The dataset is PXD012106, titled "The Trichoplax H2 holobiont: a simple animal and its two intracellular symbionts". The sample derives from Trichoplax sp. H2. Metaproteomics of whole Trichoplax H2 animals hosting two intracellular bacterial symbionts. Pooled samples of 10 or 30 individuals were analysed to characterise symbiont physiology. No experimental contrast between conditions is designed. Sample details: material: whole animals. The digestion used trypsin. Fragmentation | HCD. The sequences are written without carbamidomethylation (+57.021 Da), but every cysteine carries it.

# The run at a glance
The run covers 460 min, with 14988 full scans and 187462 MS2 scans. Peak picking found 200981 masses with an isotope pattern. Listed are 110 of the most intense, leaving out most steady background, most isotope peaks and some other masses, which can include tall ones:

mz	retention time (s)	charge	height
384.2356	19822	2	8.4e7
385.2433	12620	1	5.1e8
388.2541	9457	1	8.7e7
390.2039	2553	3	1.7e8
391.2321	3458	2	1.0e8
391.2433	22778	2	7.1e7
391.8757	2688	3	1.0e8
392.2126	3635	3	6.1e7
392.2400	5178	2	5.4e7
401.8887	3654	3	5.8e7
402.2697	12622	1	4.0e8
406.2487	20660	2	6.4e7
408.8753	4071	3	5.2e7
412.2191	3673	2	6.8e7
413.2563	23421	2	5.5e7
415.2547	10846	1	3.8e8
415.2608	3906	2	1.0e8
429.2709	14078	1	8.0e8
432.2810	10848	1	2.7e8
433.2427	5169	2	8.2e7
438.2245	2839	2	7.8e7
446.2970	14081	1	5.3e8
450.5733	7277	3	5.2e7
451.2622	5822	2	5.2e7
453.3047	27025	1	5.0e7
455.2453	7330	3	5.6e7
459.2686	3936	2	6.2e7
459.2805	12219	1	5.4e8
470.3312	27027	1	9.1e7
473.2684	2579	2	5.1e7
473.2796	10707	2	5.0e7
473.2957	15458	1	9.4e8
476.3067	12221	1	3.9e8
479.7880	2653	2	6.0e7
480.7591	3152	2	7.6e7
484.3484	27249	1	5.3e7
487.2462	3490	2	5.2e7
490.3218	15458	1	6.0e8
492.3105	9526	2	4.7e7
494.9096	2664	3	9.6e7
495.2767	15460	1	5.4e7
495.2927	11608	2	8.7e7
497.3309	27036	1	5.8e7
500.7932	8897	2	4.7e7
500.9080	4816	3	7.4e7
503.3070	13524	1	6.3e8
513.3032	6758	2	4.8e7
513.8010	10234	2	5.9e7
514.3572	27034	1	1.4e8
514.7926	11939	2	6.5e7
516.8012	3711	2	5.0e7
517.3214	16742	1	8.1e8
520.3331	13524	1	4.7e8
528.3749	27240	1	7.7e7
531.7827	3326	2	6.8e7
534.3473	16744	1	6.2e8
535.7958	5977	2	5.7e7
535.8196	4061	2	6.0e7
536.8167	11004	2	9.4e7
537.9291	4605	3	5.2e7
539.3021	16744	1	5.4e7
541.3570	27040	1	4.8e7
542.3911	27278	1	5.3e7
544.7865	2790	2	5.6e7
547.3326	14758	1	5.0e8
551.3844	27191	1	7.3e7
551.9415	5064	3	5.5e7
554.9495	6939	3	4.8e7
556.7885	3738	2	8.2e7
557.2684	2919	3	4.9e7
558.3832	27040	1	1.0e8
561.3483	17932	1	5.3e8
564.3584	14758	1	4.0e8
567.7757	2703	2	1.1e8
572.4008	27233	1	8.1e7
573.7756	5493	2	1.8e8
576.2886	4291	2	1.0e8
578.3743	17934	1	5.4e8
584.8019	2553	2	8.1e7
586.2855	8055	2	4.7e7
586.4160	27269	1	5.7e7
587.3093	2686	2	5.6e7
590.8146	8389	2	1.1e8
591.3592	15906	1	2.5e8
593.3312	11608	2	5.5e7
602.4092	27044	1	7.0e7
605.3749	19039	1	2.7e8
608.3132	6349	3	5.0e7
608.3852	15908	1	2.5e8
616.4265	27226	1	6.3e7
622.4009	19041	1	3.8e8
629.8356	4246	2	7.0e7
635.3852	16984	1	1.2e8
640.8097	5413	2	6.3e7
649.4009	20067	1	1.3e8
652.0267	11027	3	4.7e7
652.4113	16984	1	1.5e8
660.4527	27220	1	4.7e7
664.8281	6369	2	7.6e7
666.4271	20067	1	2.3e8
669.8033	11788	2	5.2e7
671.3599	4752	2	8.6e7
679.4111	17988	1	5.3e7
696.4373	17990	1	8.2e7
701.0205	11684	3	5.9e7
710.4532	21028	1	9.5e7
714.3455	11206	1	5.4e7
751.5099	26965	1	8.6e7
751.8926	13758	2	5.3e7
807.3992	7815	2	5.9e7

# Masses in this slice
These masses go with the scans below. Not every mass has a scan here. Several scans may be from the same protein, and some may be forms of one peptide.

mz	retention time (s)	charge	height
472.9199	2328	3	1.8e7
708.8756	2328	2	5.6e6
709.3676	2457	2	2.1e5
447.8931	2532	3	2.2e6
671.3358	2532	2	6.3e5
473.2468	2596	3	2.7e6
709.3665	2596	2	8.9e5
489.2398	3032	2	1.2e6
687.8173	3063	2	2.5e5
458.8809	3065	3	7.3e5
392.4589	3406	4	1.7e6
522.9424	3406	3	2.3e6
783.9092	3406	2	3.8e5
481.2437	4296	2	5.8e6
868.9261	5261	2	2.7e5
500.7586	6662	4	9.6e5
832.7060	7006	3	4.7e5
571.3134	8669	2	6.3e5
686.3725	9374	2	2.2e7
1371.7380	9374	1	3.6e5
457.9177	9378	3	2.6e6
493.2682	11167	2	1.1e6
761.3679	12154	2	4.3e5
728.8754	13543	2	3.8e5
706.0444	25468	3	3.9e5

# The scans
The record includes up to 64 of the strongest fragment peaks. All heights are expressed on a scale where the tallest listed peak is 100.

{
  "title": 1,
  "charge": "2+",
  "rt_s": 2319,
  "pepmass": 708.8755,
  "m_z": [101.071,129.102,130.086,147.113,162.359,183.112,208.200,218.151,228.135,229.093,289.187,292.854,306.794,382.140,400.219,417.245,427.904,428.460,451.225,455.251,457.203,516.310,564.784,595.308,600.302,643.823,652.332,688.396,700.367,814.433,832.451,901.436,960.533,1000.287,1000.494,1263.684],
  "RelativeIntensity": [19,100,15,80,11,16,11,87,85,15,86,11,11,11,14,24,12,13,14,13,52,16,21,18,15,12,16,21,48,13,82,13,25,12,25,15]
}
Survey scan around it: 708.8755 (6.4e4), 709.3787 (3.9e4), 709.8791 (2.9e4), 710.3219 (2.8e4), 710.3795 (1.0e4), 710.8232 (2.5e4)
Interpreted peaks: 147.113 (y1 +K), 218.151 (y2 +A), 289.187 (y3 +A), 417.245 (y4 +Q), 516.310 (y5 +V), 688.396 (y7 +TA), 832.451 (y9 +GS), 595.308 (y12++ +NDK), 652.332 (y13++ +N), 228.135 (b2 +LN), 457.203 (b4 +ND), 901.436 (b9), 451.225 (b9++), 1000.494 (b10 +V), 564.784 (b11++ +Q), 600.302 (b12++ +A), 129.102 (y1-H2O), 130.086 (y1-NH3), 400.219 (y4-NH3), 814.433 (y9-H2O), 643.823 (y13-NH3++), 700.367 (precursor-NH3++), 229.093 (internal NN), 101.071 (immonium Q)
Ranking:
- LNNDKGSTAVQAAK | 99%
From: Phosphate carrier protein, mitochondrial (TRIADDRAFT_63189, B3RI93, Trichoplax adhaerens)

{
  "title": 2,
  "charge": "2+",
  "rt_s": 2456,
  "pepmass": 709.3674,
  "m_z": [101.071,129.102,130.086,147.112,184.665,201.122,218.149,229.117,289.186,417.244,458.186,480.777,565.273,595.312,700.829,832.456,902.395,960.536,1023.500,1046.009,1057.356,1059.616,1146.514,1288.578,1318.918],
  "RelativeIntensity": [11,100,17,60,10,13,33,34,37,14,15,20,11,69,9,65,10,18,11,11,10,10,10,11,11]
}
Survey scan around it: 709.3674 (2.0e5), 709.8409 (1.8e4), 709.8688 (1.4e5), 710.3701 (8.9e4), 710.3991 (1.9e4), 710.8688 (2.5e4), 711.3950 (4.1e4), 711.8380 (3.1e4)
Against scan 1, this peptide measures about 0.98 Da heavier. Recurring here: that scan's y1, y2, y3, y4, y9 and y12++. Moved by the same mass, divided by the ion's charge: that scan's b2 to 229.117, b4 to 458.186, b11++ to 565.273.
Interpreted peaks: 147.112 (y1 +K), 218.149 (y2 +A), 289.186 (y3 +A), 417.244 (y4 +Q), 832.456 (y9), 960.536 (y10 +K), 480.777 (y10++), 595.312 (y12++ +ND), 229.117 (b2 +LN[Deamidated]), 458.186 (b4 +ND), 565.273 (b11++), 129.102 (y1-H2O), 130.086 (y1-NH3), 201.122 (a2), 101.071 (immonium Q)
Ranking:
- LN[Deamidated]NDKGSTAVQAAK | 98%
From: Phosphate carrier protein, mitochondrial (TRIADDRAFT_63189, B3RI93, Trichoplax adhaerens)

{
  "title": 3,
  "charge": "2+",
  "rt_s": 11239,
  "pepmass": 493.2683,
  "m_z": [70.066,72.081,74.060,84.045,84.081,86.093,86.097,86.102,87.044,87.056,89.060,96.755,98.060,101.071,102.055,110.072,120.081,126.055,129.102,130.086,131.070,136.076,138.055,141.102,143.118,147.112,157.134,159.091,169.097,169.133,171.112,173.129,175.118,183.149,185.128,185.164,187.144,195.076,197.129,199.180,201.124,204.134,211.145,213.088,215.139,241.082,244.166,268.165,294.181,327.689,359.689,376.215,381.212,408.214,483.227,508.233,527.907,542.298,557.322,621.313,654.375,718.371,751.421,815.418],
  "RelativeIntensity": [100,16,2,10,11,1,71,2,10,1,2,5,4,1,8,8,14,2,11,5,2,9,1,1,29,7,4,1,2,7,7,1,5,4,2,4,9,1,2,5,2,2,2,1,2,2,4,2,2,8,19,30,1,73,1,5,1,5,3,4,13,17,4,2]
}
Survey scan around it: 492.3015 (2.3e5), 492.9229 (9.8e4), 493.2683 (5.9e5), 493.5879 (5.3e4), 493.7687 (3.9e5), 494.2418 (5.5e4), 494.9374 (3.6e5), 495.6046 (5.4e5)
Interpreted peaks: 175.118 (y1 +R), 508.233 (y3 +WM[Oxidation]), 621.313 (y4 +L), 718.371 (y5 +P), 359.689 (y5++), 815.418 (y6 +P), 408.214 (y6++), 171.112 (b2 +GL), 268.165 (b3 +P), 557.322 (y4-CH4SO), 654.375 (y5-CH4SO), 327.689 (y5-CH4SO++), 751.421 (y6-CH4SO), 376.215 (y6-CH4SO++), 143.118 (a2), 183.149 (internal LP-CO), 211.145 (internal LP), 70.066 (immonium P), 86.097 (immonium L/I), 159.091 (immonium W)
Ranking:
- GLPPLWM[Oxidation]R | 98%
From: Phosphate carrier protein, mitochondrial (TRIADDRAFT_63189, B3RI93, Trichoplax adhaerens)

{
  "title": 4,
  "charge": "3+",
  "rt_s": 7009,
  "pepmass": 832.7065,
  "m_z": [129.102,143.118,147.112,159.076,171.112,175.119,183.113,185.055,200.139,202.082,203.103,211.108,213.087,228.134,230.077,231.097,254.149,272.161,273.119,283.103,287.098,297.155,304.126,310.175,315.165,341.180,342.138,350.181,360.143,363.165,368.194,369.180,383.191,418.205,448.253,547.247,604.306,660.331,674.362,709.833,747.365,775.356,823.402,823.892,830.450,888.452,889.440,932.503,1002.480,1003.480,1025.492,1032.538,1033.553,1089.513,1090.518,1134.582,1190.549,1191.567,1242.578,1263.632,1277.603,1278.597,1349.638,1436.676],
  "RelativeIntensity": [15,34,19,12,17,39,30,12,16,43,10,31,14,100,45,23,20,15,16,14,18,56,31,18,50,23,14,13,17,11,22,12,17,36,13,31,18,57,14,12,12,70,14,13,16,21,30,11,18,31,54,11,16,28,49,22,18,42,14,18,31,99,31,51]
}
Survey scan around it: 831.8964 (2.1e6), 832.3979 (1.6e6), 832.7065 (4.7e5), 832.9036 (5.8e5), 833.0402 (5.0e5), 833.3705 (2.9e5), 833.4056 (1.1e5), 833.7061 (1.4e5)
Interpreted peaks: 175.119 (y1 +R), 604.306 (y6), 1025.492 (y20++), 230.077 (b2 +ND), 287.098 (b3 +G), 202.082 (a2)
Ranking:
- NDGCPSFVRPGVSTESSDSSSAPR | 60%
From: THO complex subunit 1 (TRIADDRAFT_1612, B3SB40, Trichoplax adhaerens), if the peptide is right
Apparently also in the isolation window: LNSASTSNLDLENER (2+, m/z 831.90): 228.134 (b2), 315.165 (b3), 418.205 (y3), 547.247 (y4), 660.331 (y5), 775.356 (b8), 1002.480 (y8), 1089.513 (y9), 1277.603 (y11)

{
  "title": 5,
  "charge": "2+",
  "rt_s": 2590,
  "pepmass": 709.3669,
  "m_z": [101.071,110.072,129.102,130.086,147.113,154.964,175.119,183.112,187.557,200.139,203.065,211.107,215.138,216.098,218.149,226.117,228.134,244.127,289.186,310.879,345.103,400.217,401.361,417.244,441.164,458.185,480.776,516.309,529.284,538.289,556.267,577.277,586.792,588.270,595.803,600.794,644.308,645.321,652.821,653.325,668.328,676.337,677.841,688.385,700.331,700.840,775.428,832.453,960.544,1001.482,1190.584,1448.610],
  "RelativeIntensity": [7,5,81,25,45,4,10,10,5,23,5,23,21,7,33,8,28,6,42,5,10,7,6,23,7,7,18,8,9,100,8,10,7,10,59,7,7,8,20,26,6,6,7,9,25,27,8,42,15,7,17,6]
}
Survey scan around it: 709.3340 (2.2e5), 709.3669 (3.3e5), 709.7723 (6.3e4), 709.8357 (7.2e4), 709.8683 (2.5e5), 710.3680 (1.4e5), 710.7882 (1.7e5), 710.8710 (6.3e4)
The same precursor as scan 2, but 2 min later. A modification may sit on another residue here, which would move the fragments between the two sites. Shared peaks include that scan's b4, y1, y2, y3, y4, y9, y10 and y10++.
Interpreted peaks: 147.113 (y1 +K), 218.149 (y2 +A), 289.186 (y3 +A), 417.244 (y4 +Q), 516.309 (y5 +V), 775.428 (y8 +STA), 832.453 (y9 +G), 960.544 (y10 +K), 480.776 (y10++), 538.289 (y11++ +D), 595.803 (y12++ +N[Deamidated]), 652.821 (y13++ +N), 228.134 (b2 +LN), 458.185 (b4 +N[Deamidated]D), 1001.482 (b10), 600.794 (b12++ +QA), 129.102 (y1-H2O), 130.086 (y1-NH3), 400.217 (y4-NH3), 529.284 (y11-H2O++), 586.792 (y12-H2O++), 644.308 (y13-NH3++), 211.107 (b2-NH3), 441.164 (b4-NH3), 556.267 (b11-H2O++), 200.139 (a2), 244.127 (internal DK), 345.103 (internal NN[Deamidated]D), 101.071 (immonium Q), 653.325 (y13++ isotope)
Ranking:
- LNN[Deamidated]DKGSTAVQAAK | 98%
From: Phosphate carrier protein, mitochondrial (TRIADDRAFT_63189, B3RI93, Trichoplax adhaerens)

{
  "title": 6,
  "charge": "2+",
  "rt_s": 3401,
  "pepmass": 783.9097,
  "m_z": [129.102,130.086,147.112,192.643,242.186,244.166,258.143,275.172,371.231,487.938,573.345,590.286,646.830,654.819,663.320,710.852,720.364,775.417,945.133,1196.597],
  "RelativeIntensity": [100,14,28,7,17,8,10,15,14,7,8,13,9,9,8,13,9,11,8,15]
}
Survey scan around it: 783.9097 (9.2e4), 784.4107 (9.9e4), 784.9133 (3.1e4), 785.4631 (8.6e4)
Interpreted peaks: 147.112 (y1 +K), 275.172 (y2 +Q), 573.345 (y5 +ANI), 1196.597 (y10), 663.320 (y11++ +E), 242.186 (b2 +LK), 371.231 (b3 +E), 590.286 (b10++), 646.830 (b11++ +I), 710.852 (b12++ +Q), 129.102 (y1-H2O), 130.086 (y1-NH3), 258.143 (y2-NH3), 654.819 (y11-NH3++)
Ranking:
- LKELEDHEANIQK | 99%
From: Pinin (TRIADDRAFT_59793, B3S6G1, Trichoplax adhaerens)

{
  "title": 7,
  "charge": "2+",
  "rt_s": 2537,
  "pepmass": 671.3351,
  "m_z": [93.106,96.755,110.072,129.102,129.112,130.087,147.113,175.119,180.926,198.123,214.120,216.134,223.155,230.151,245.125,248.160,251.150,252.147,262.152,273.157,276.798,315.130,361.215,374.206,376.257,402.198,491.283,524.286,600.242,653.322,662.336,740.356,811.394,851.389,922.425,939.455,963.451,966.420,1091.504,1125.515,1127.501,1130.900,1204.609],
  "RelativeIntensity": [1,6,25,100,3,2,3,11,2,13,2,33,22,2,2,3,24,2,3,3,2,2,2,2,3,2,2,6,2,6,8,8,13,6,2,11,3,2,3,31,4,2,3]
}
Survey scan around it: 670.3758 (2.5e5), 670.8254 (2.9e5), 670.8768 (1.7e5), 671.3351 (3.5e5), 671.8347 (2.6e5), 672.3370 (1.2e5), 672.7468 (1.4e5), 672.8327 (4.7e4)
Interpreted peaks: 147.113 (y1 +K), 248.160 (y2 +T), 376.257 (y3 +K), 491.283 (y4 +D), 963.451 (y8), 1204.609 (y10 +LQ), 251.150 (b2 +HL), 851.389 (b7), 966.420 (b8 +D), 129.102 (y1-H2O), 130.087 (y1-NH3), 230.151 (y2-H2O), 223.155 (a2), 662.336 (precursor-H2O++), 110.072 (immonium H)
Ranking:
- HLQEDIDDKTK | 99%
From: Pinin (TRIADDRAFT_59793, B3S6G1, Trichoplax adhaerens)

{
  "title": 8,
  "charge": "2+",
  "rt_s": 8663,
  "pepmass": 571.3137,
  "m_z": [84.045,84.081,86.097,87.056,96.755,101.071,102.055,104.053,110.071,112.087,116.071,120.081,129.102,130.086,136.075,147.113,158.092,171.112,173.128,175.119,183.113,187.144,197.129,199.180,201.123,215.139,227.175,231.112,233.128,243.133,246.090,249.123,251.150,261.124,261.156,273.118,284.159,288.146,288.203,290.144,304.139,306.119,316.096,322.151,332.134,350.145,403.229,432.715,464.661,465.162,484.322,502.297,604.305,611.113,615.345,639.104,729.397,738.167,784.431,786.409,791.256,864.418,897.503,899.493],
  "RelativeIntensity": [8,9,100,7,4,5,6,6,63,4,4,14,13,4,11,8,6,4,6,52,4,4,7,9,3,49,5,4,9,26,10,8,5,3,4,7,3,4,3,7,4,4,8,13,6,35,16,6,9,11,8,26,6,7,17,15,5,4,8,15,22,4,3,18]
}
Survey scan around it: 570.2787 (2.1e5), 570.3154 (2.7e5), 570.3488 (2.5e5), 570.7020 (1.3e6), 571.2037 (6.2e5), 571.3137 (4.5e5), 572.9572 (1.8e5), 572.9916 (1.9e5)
Interpreted peaks: 175.119 (y1 +R), 615.345 (y5), 786.409 (y7 +GN), 899.493 (y8 +L), 243.133 (b2 +IE), 158.092 (y1-NH3), 215.139 (a2), 84.045 (immonium E-H2O), 86.097 (immonium L/I), 87.056 (immonium N), 102.055 (immonium E), 112.087 (immonium R-NH3)
Ranking:
- IELGNPELTR | 99%
From: THO complex subunit 1 (TRIADDRAFT_1612, B3SB40, Trichoplax adhaerens)

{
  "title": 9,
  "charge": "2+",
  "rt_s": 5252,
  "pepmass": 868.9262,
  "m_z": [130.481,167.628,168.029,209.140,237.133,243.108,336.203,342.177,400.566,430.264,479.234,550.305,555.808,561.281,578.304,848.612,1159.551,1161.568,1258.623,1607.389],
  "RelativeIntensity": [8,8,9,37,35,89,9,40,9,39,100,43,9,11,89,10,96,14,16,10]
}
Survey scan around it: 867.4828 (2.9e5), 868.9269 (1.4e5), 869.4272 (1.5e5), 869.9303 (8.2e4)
Interpreted peaks: none made
Ranking: not identified

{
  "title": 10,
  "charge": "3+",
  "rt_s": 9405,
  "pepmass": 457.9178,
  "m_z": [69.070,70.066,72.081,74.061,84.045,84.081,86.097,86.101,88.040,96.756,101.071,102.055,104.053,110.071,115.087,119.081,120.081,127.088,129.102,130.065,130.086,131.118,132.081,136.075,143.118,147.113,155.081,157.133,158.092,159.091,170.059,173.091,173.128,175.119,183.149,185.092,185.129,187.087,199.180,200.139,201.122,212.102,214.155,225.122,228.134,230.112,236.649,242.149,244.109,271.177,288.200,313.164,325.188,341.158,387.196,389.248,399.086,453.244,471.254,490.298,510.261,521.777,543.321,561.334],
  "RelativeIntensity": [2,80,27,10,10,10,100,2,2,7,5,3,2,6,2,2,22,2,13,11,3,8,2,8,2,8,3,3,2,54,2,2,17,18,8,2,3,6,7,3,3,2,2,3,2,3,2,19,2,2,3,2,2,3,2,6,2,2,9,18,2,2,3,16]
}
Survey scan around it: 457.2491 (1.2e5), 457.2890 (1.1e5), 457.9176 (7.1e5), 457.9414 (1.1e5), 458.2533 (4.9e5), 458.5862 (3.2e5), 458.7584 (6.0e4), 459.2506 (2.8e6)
Interpreted peaks: 175.119 (y1 +R), 288.200 (y2 +L), 389.248 (y3 +T), 490.298 (y4 +T), 561.334 (y5 +A), 242.149 (b2 +IQ), 471.254 (b4 +TQ), 158.092 (y1-NH3), 271.177 (y2-NH3), 236.649 (y4-H2O++), 543.321 (y5-H2O), 225.122 (b2-NH3), 325.188 (b3-H2O), 453.244 (b4-H2O), 214.155 (a2), 127.088 (internal PG-CO), 155.081 (internal PG), 173.091 (internal AT), 212.102 (internal QT-H2O), 230.112 (internal QT), 244.109 (internal GW), 341.158 (internal PGW), 70.066 (immonium P), 74.061 (immonium T), 84.045 (immonium Q-NH3), 86.097 (immonium L/I), 101.071 (immonium Q), 159.091 (immonium W)
Ranking:
- IQTQPGWATTLR | 99%
From: Phosphate carrier protein, mitochondrial (TRIADDRAFT_63189, B3RI93, Trichoplax adhaerens)

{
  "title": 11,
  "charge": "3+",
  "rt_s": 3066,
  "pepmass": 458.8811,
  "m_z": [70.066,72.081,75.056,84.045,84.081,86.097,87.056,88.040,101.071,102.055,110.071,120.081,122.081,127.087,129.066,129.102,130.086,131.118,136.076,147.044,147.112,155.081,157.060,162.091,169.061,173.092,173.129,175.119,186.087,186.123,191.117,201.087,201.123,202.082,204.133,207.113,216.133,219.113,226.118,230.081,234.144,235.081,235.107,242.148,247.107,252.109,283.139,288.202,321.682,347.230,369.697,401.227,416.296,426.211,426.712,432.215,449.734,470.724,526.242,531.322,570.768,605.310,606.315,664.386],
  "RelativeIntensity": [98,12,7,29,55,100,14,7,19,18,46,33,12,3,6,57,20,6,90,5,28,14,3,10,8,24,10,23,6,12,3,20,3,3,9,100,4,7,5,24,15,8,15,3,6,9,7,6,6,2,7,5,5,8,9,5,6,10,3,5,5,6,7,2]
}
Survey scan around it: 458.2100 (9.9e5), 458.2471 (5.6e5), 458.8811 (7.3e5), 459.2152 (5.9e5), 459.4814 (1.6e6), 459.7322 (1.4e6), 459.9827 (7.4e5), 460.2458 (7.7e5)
Interpreted peaks: 175.119 (y1 +R), 369.697 (y6++), 470.724 (y8++ +SD), 570.768 (y10++ +AE), 235.107 (b2 +SF), 526.242 (y9-H2O++), 207.113 (a2), 84.045 (immonium E-H2O), 84.081 (immonium K-NH3), 87.056 (immonium N), 88.040 (immonium D), 102.055 (immonium E), 120.081 (immonium F), 136.076 (immonium Y)
Ranking:
- SFAESDASNKYR | 90%
From: Pinin (TRIADDRAFT_59793, B3S6G1, Trichoplax adhaerens)

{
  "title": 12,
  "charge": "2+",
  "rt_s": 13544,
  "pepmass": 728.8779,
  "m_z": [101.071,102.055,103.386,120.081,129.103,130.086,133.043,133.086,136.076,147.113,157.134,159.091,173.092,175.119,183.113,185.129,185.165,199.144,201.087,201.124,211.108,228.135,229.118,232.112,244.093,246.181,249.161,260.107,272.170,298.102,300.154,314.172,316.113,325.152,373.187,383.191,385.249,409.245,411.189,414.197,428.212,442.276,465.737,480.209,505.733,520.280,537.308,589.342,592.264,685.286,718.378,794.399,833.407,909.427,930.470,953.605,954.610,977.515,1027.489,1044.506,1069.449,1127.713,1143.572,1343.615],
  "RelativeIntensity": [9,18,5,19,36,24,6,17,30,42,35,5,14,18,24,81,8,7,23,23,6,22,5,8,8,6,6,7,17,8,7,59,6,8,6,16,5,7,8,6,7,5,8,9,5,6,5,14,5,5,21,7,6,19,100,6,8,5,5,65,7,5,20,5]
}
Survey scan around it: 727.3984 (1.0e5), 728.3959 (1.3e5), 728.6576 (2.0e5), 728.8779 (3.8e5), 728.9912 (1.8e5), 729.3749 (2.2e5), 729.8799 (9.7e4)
Interpreted peaks: 175.119 (y1 +R), 272.170 (y2 +P), 385.249 (y3 +L), 442.276 (y4 +G), 589.342 (y5 +F), 718.378 (y6 +E), 833.407 (y7 +D), 930.470 (y8 +P), 465.737 (y8++), 1044.506 (y9 +N), 1143.572 (y10 +V), 185.129 (b2 +LA), 314.172 (b3 +E), 1027.489 (y9-NH3), 157.134 (a2), 201.124 (internal EV-CO), 211.108 (internal EV-H2O), 229.118 (internal EV), 300.154 (internal AEV), 414.197 (internal AEVN), 102.055 (immonium E), 120.081 (immonium F)
Ranking:
- LAEVNPDEFGLPR | 99%
From: Pan3 C-terminal knob domain-containing protein (TRIADDRAFT_24936, B3RXU2, Trichoplax adhaerens)
Apparently also in the isolation window: EADLCVLAENCDEQQYVK (3+, m/z 728.66): 147.113 (y1), 201.087 (b2), 246.181 (y2), 316.113 (b3), 409.245 (y3), 794.399 (y6), 909.427 (y7)

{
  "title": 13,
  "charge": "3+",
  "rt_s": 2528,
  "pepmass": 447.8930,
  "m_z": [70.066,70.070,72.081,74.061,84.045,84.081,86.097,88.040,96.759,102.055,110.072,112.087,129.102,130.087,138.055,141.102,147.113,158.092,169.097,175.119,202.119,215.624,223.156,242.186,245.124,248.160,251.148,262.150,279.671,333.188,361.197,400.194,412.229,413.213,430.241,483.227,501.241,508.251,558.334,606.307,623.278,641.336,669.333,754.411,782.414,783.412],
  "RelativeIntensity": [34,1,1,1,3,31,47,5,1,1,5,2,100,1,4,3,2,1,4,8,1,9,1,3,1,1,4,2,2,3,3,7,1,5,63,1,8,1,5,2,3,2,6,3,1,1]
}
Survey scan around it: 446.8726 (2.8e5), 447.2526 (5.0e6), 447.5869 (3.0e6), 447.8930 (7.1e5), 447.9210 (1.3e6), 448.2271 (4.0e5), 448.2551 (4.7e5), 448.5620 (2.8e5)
The same neutral mass as scan 7, at another charge and at about the same time. The peaks in common include that scan's b2, y1 and y2.
Interpreted peaks: 147.113 (y1 +K), 74.061 (y1++), 248.160 (y2 +T), 606.307 (y5 +DDK), 251.148 (b2 +HL), 508.251 (b4 +QE), 623.278 (b5 +D), 129.102 (y1-H2O), 130.087 (y1-NH3), 361.197 (b3-H2O), 223.156 (a2), 84.045 (immonium E-H2O), 84.081 (immonium K-NH3), 86.097 (immonium L/I), 88.040 (immonium D), 102.055 (immonium E), 110.072 (immonium H)
Ranking:
- HLQEDIDDKTK | 99%
From: Pinin (TRIADDRAFT_59793, B3S6G1, Trichoplax adhaerens)

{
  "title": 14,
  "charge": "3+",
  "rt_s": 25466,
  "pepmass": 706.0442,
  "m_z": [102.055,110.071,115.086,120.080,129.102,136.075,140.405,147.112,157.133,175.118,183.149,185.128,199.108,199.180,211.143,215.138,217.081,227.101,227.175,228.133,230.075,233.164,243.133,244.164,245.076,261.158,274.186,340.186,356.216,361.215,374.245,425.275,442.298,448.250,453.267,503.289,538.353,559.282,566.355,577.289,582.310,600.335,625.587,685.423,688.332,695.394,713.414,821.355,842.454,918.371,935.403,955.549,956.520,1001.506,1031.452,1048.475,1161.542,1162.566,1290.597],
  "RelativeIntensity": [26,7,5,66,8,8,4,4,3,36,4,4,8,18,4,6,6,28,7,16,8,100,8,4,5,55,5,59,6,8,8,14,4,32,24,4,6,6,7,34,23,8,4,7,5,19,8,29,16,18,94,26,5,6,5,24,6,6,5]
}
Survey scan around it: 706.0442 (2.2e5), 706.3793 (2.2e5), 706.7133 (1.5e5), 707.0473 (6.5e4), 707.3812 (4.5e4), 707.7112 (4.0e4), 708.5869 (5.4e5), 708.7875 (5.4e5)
Interpreted peaks: 175.118 (y1 +R), 274.186 (y2 +V), 361.215 (y3 +S), 448.250 (y4 +S), 577.289 (y5 +E), 821.355 (y7 +DE), 935.403 (y8 +N), 1048.475 (y9 +L), 1290.597 (y11 +EL), 261.158 (b2 +FI), 374.245 (b3 +L), 600.335 (b5 +PE), 713.414 (b6 +L), 955.549 (b8 +IE), 559.282 (y5-H2O), 688.332 (y6-H2O), 918.371 (y8-NH3), 1031.452 (y9-NH3), 695.394 (b6-H2O), 233.164 (a2), 685.423 (a6), 183.149 (internal LP-CO), 199.108 (internal PE-CO), 199.180 (internal IL-CO), 211.143 (internal LP), 215.138 (internal EL-CO), 217.081 (internal ES), 227.101 (internal PE), 227.175 (internal IL), 228.133 (internal LN), 230.075 (internal ND), 243.133 (internal EL), 245.076 (internal DE), 340.186 (internal LPE), 356.216 (internal ELI), 453.267 (internal ILPE), 582.310 (internal PELIE), 102.055 (immonium E), 120.080 (immonium F)
Ranking:
- FILPELIELLNDEESSVR | 99%
From: TOG domain-containing protein (TRIADDRAFT_51742, B3RKS0, Trichoplax adhaerens)

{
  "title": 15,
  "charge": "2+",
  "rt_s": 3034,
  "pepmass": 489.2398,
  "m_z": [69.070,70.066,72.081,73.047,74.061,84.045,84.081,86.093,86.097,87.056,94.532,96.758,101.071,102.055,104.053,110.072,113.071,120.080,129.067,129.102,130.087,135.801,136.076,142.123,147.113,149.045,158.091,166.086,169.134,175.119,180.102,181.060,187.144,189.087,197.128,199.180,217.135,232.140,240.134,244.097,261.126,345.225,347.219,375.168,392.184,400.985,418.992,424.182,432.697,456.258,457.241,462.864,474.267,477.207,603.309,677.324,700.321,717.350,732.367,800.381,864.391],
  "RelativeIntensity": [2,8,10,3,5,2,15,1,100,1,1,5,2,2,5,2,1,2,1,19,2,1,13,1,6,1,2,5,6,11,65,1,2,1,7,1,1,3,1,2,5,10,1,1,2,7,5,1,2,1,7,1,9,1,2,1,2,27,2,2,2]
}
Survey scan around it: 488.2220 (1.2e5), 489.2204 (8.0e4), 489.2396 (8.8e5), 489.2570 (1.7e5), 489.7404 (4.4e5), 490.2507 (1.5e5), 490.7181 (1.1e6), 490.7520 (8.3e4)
Interpreted peaks: 175.119 (y1 +R), 345.225 (y3 +GL), 474.267 (y4 +E), 603.309 (y5 +E), 717.350 (y6 +N), 864.391 (y7 +M[Oxidation]), 432.697 (y7++), 261.126 (b2 +IM[Oxidation]), 375.168 (b3 +N), 158.091 (y1-NH3), 456.258 (y4-H2O), 457.241 (y4-NH3), 700.321 (y6-NH3), 424.182 (y7-NH3++), 197.128 (b2-CH4SO), 84.045 (immonium E-H2O), 86.097 (immonium L/I), 87.056 (immonium N), 102.055 (immonium E), 104.053 (immonium M)
Ranking:
- IM[Oxidation]NEEGLR | 99%
From: Phosphate carrier protein, mitochondrial (TRIADDRAFT_63189, B3RI93, Trichoplax adhaerens)

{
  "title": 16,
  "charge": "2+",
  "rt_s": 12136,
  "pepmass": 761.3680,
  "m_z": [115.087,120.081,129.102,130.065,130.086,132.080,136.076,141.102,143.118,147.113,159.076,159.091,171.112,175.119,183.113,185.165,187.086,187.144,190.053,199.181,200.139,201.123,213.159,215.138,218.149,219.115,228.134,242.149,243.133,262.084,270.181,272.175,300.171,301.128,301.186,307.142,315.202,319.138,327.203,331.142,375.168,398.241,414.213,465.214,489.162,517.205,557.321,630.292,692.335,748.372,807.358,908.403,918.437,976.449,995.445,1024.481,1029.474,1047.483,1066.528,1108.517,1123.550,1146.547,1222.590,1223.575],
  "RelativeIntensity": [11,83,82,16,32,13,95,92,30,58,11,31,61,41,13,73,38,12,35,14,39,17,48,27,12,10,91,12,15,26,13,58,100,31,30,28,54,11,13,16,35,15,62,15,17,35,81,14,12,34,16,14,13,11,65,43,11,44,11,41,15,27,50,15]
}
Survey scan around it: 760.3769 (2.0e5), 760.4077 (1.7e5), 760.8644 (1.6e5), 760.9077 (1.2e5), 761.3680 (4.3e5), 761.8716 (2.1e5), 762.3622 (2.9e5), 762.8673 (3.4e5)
Interpreted peaks: 147.113 (y1 +K), 307.142 (y2 +C), 465.214 (y4 +SA), 692.335 (y6 +NL), 807.358 (y7 +D), 908.403 (y8 +T), 995.445 (y9 +S), 1108.517 (y10 +L), 1222.590 (y11 +N), 300.171 (b2 +LW), 414.213 (b3 +N), 129.102 (y1-H2O), 130.086 (y1-NH3), 272.175 (a2), 159.091 (immonium W)
Ranking:
- LWNLSTDNLSACK | 90%
From: THO complex subunit 1 (TRIADDRAFT_1612, B3SB40, Trichoplax adhaerens)

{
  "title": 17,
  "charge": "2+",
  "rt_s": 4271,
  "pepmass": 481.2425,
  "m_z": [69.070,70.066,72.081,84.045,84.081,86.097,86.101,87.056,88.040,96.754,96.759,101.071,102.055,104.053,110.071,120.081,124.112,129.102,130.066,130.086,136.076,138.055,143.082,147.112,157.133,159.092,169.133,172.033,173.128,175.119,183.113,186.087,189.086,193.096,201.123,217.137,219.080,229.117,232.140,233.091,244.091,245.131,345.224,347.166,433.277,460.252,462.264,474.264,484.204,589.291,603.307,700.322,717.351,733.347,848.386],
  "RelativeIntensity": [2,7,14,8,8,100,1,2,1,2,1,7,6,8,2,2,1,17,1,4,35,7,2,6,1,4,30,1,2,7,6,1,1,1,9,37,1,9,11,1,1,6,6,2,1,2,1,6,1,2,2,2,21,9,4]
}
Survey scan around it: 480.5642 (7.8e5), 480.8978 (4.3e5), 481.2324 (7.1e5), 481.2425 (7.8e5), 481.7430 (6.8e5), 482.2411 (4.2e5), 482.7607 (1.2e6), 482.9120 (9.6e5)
Against scan 15, the neutral mass is about 15.99 Da lighter. The peaks in common include that scan's y1, y3, y4, y5 and y6. Shifted by that mass: scan 15's b2 to 245.131, y7 to 848.386.
Interpreted peaks: 175.119 (y1 +R), 345.224 (y3 +GL), 474.264 (y4 +E), 603.307 (y5 +E), 717.351 (y6 +N), 848.386 (y7 +M), 245.131 (b2 +IM), 700.322 (y6-NH3), 217.137 (a2), 244.091 (internal NE), 84.045 (immonium E-H2O), 86.097 (immonium L/I), 87.056 (immonium N), 102.055 (immonium E), 104.053 (immonium M)
Ranking:
- IMNEEGLR | 99%
From: Phosphate carrier protein, mitochondrial (TRIADDRAFT_63189, B3RI93, Trichoplax adhaerens)
Apparently also in the isolation window: LDGSELDGR (2+, m/z 481.23): 229.117 (b2), 232.140 (y2), 347.166 (y3), 460.252 (y4), 589.291 (y5), 733.347 (y7)

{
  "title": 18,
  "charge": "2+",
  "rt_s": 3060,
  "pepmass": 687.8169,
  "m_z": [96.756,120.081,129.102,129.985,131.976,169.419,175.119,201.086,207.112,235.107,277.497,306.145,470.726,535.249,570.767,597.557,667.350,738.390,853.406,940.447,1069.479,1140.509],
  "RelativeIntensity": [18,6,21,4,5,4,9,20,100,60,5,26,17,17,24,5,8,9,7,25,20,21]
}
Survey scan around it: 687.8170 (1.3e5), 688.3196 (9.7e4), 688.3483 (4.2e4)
Same neutral mass as scan 11, at another charge and at about the same time. Shared peaks include scan 11's b2, y1, y8++ and y10++.
Interpreted peaks: 175.119 (y1 +R), 667.350 (y5), 738.390 (y6 +A), 853.406 (y7 +D), 940.447 (y8 +S), 470.726 (y8++), 1069.479 (y9 +E), 535.249 (y9++), 570.767 (y10++ +A), 235.107 (b2 +SF), 306.145 (b3 +A), 207.112 (a2), 201.086 (internal AE), 120.081 (immonium F)
Ranking:
- SFAESDASNKYR | 99%
From: Pinin (TRIADDRAFT_59793, B3S6G1, Trichoplax adhaerens)

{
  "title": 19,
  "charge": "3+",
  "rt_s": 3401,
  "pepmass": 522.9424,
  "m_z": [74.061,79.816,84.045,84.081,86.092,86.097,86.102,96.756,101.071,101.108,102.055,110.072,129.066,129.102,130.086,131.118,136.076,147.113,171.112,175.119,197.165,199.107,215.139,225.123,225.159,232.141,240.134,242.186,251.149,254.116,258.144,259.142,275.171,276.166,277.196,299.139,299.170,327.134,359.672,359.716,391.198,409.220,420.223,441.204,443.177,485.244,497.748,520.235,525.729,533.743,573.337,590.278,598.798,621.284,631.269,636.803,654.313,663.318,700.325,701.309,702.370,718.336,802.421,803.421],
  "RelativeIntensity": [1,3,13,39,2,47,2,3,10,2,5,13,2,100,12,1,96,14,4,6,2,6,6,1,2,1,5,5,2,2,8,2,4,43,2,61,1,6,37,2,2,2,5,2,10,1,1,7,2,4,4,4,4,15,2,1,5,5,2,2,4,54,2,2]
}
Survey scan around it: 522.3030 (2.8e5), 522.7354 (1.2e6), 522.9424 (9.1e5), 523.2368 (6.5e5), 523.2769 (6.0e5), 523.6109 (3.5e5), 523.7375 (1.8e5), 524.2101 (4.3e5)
The same neutral mass as scan 6, at another charge and at about the same time. Shared peaks include that scan's b2, b10++, y1, y2, y5 and y11++.
Interpreted peaks: 147.113 (y1 +K), 74.061 (y1++), 275.171 (y2 +Q), 573.337 (y5 +ANI), 702.370 (y6 +E), 420.223 (y7++ +H), 598.798 (y10++ +LED), 663.318 (y11++ +E), 485.244 (y12+++ +K), 242.186 (b2 +LK), 497.748 (b8++), 590.278 (b10++ +AN), 129.102 (y1-H2O), 130.086 (y1-NH3), 258.144 (y2-NH3), 533.743 (y9-NH3++), 654.313 (y11-H2O++), 225.159 (b2-NH3), 299.170 (internal ANI), 84.045 (immonium E-H2O), 84.081 (immonium K-NH3), 86.097 (immonium L/I), 101.071 (immonium Q), 101.108 (immonium K), 102.055 (immonium E), 110.072 (immonium H)
Ranking:
- LKELEDHEANIQK | 99%
From: Pinin (TRIADDRAFT_59793, B3S6G1, Trichoplax adhaerens)

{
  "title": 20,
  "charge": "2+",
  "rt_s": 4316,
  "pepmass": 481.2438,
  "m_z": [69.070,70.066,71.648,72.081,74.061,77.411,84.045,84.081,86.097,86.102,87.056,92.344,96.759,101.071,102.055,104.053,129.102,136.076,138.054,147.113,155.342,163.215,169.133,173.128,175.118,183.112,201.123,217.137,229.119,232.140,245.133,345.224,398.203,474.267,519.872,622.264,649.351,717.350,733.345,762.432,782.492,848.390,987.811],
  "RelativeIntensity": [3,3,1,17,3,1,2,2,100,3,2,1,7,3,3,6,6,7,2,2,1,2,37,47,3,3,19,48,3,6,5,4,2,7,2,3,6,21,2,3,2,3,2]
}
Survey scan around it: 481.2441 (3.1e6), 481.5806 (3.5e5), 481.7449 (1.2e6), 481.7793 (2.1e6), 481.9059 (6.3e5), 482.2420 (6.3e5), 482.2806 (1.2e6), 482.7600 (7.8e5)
The same precursor as scan 17. Shared peaks include that scan's b2, y1, y3, y4, y6 and y7.
Interpreted peaks: 175.118 (y1 +R), 345.224 (y3 +GL), 474.267 (y4 +E), 717.350 (y6 +NE), 848.390 (y7 +M), 245.133 (b2 +IM), 217.137 (a2), 84.045 (immonium E-H2O), 86.097 (immonium L/I), 87.056 (immonium N), 102.055 (immonium E), 104.053 (immonium M)
Ranking:
- IMNEEGLR | 95%
From: Phosphate carrier protein, mitochondrial (TRIADDRAFT_63189, B3RI93, Trichoplax adhaerens)

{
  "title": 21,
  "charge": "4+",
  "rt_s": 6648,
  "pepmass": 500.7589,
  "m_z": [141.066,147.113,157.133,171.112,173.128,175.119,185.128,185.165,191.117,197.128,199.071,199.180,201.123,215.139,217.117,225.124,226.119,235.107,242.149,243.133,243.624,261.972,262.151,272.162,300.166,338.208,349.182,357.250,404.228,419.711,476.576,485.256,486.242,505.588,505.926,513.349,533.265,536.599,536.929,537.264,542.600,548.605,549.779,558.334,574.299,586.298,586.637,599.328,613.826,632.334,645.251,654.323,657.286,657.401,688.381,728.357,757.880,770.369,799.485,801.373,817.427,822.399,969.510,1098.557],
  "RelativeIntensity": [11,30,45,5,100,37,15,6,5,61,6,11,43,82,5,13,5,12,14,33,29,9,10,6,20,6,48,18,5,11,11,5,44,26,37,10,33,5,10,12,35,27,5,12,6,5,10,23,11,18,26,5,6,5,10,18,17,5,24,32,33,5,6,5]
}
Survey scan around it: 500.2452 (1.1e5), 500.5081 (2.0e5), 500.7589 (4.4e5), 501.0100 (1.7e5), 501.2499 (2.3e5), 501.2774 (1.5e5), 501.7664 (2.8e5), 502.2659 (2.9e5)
Interpreted peaks: 175.119 (y1 +R), 262.151 (y2 +S), 349.182 (y3 +S), 486.242 (y4 +H), 243.624 (y4++), 599.328 (y5 +L), 300.166 (y5++), 969.510 (y8 +IQE), 1098.557 (y9 +E), 549.779 (y9++), 613.826 (y10++ +K), 476.576 (y12+++ +SN), 757.880 (y13++ +S), 505.588 (y13+++), 822.399 (y14++ +E), 548.605 (y14+++), 586.298 (y15+++ +L), 243.133 (b2 +EL), 485.256 (b4 +LE), 235.107 (y4-NH3++), 419.711 (y7-H2O++), 225.124 (b2-H2O), 338.208 (b3-H2O), 215.139 (a2), 242.149 (internal IQ), 505.926 (y13+++ isotope), 586.637 (y15+++ isotope)
Ranking:
- ELLESSNKEIQELHSSR picked at isotope +1 | 99%
From: Pinin (TRIADDRAFT_59793, B3S6G1, Trichoplax adhaerens)

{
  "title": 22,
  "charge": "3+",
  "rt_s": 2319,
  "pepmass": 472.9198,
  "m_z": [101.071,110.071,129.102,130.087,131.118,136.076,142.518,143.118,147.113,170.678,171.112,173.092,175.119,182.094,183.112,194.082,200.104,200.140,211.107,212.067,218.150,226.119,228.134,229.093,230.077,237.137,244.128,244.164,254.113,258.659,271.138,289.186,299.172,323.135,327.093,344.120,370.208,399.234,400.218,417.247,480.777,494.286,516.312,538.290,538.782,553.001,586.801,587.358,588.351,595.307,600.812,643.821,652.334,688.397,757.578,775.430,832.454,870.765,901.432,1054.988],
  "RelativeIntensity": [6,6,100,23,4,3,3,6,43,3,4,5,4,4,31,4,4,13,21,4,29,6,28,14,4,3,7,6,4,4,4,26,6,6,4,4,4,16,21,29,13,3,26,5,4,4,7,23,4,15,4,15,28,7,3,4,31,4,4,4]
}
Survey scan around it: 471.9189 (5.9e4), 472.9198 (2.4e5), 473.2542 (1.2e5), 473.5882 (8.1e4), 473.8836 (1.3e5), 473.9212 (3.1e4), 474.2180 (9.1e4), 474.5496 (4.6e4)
The same neutral mass as scan 1, in a different charge state and at about the same time. The peaks in common include scan 1's y2, y3, y4, y5, y7, y9, y12++ and y13++.
Interpreted peaks: 147.113 (y1 +K), 218.150 (y2 +A), 289.186 (y3 +A), 417.247 (y4 +Q), 516.312 (y5 +V), 258.659 (y5++), 587.358 (y6 +A), 688.397 (y7 +T), 775.430 (y8 +S), 832.454 (y9 +G), 480.777 (y10++ +K), 538.290 (y11++ +D), 595.307 (y12++ +N), 652.334 (y13++ +N), 228.134 (b2 +LN), 901.432 (b9), 129.102 (y1-H2O), 130.087 (y1-NH3), 399.234 (y4-H2O), 400.218 (y4-NH3), 586.801 (y12-NH3++), 643.821 (y13-NH3++), 211.107 (b2-NH3), 200.140 (a2), 143.118 (internal AV-CO), 171.112 (internal AV), 173.092 (internal TA), 200.104 (internal QA), 229.093 (internal NN), 230.077 (internal ND), 244.128 (internal DK), 271.138 (internal QAA), 299.172 (internal AVQ), 344.120 (internal NND), 370.208 (internal AVQA), 101.071 (immonium Q)
Ranking:
- LNNDKGSTAVQAAK | 99%
From: Phosphate carrier protein, mitochondrial (TRIADDRAFT_63189, B3RI93, Trichoplax adhaerens)

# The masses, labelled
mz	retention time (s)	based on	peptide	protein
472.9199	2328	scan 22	LNNDKGSTAVQAAK	Phosphate carrier protein, mitochondrial (B3RI93)
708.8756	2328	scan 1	LNNDKGSTAVQAAK	Phosphate carrier protein, mitochondrial (B3RI93)
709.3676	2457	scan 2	LN[Deamidated]NDKGSTAVQAAK	Phosphate carrier protein, mitochondrial (B3RI93)
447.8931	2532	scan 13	HLQEDIDDKTK	Pinin (B3S6G1)
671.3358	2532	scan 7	HLQEDIDDKTK	Pinin (B3S6G1)
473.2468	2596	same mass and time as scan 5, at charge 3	LNN[Deamidated]DKGSTAVQAAK	Phosphate carrier protein, mitochondrial (B3RI93)
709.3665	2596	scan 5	LNN[Deamidated]DKGSTAVQAAK	Phosphate carrier protein, mitochondrial (B3RI93)
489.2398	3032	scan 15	IM[Oxidation]NEEGLR	Phosphate carrier protein, mitochondrial (B3RI93)
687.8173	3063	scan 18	SFAESDASNKYR	Pinin (B3S6G1)
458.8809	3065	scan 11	SFAESDASNKYR	Pinin (B3S6G1)
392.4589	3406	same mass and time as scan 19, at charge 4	LKELEDHEANIQK	Pinin (B3S6G1)
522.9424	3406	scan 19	LKELEDHEANIQK	Pinin (B3S6G1)
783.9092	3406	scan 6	LKELEDHEANIQK	Pinin (B3S6G1)
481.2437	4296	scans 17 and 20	IMNEEGLR	Phosphate carrier protein, mitochondrial (B3RI93)
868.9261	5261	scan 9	unlabelled	-
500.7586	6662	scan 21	ELLESSNKEIQELHSSR picked at isotope +1	Pinin (B3S6G1)
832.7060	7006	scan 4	NDGCPSFVRPGVSTESSDSSSAPR (uncertain)	THO complex subunit 1 (B3SB40), if the peptide is right
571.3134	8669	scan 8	IELGNPELTR	THO complex subunit 1 (B3SB40)
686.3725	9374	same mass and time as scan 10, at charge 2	IQTQPGWATTLR	Phosphate carrier protein, mitochondrial (B3RI93)
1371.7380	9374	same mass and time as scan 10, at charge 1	IQTQPGWATTLR	Phosphate carrier protein, mitochondrial (B3RI93)
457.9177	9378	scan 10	IQTQPGWATTLR	Phosphate carrier protein, mitochondrial (B3RI93)
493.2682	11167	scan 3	GLPPLWM[Oxidation]R	Phosphate carrier protein, mitochondrial (B3RI93)
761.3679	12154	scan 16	LWNLSTDNLSACK	THO complex subunit 1 (B3SB40)
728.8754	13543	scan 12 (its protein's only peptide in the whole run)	LAEVNPDEFGLPR	Pan3 C-terminal knob domain-containing protein (B3RXU2) (rests on one peptide)
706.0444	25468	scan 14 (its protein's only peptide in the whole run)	FILPELIELLNDEESSVR	TOG domain-containing protein (B3RKS0) (rests on one peptide)

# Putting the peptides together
- Scans 1, 2, 3, 5, 10, 15, 17, 20 and 22: 4 peptides of Phosphate carrier protein, mitochondrial (TRIADDRAFT_63189, B3RI93, Trichoplax adhaerens). These scans cover residues 153-164, 170-177, 182-189 and 254-267 of its 327 residues.
- Scans 6, 7, 11, 13, 18, 19 and 21: 4 peptides of Pinin (TRIADDRAFT_59793, B3S6G1, Trichoplax adhaerens). These scans cover residues 51-62, 253-282 and 304-314 of its 378 residues.
- Scans 8 and 16: 2 peptides of THO complex subunit 1 (TRIADDRAFT_1612, B3SB40, Trichoplax adhaerens). These scans cover residues 413-435 of its 517 residues. Scan 4 may belong here too.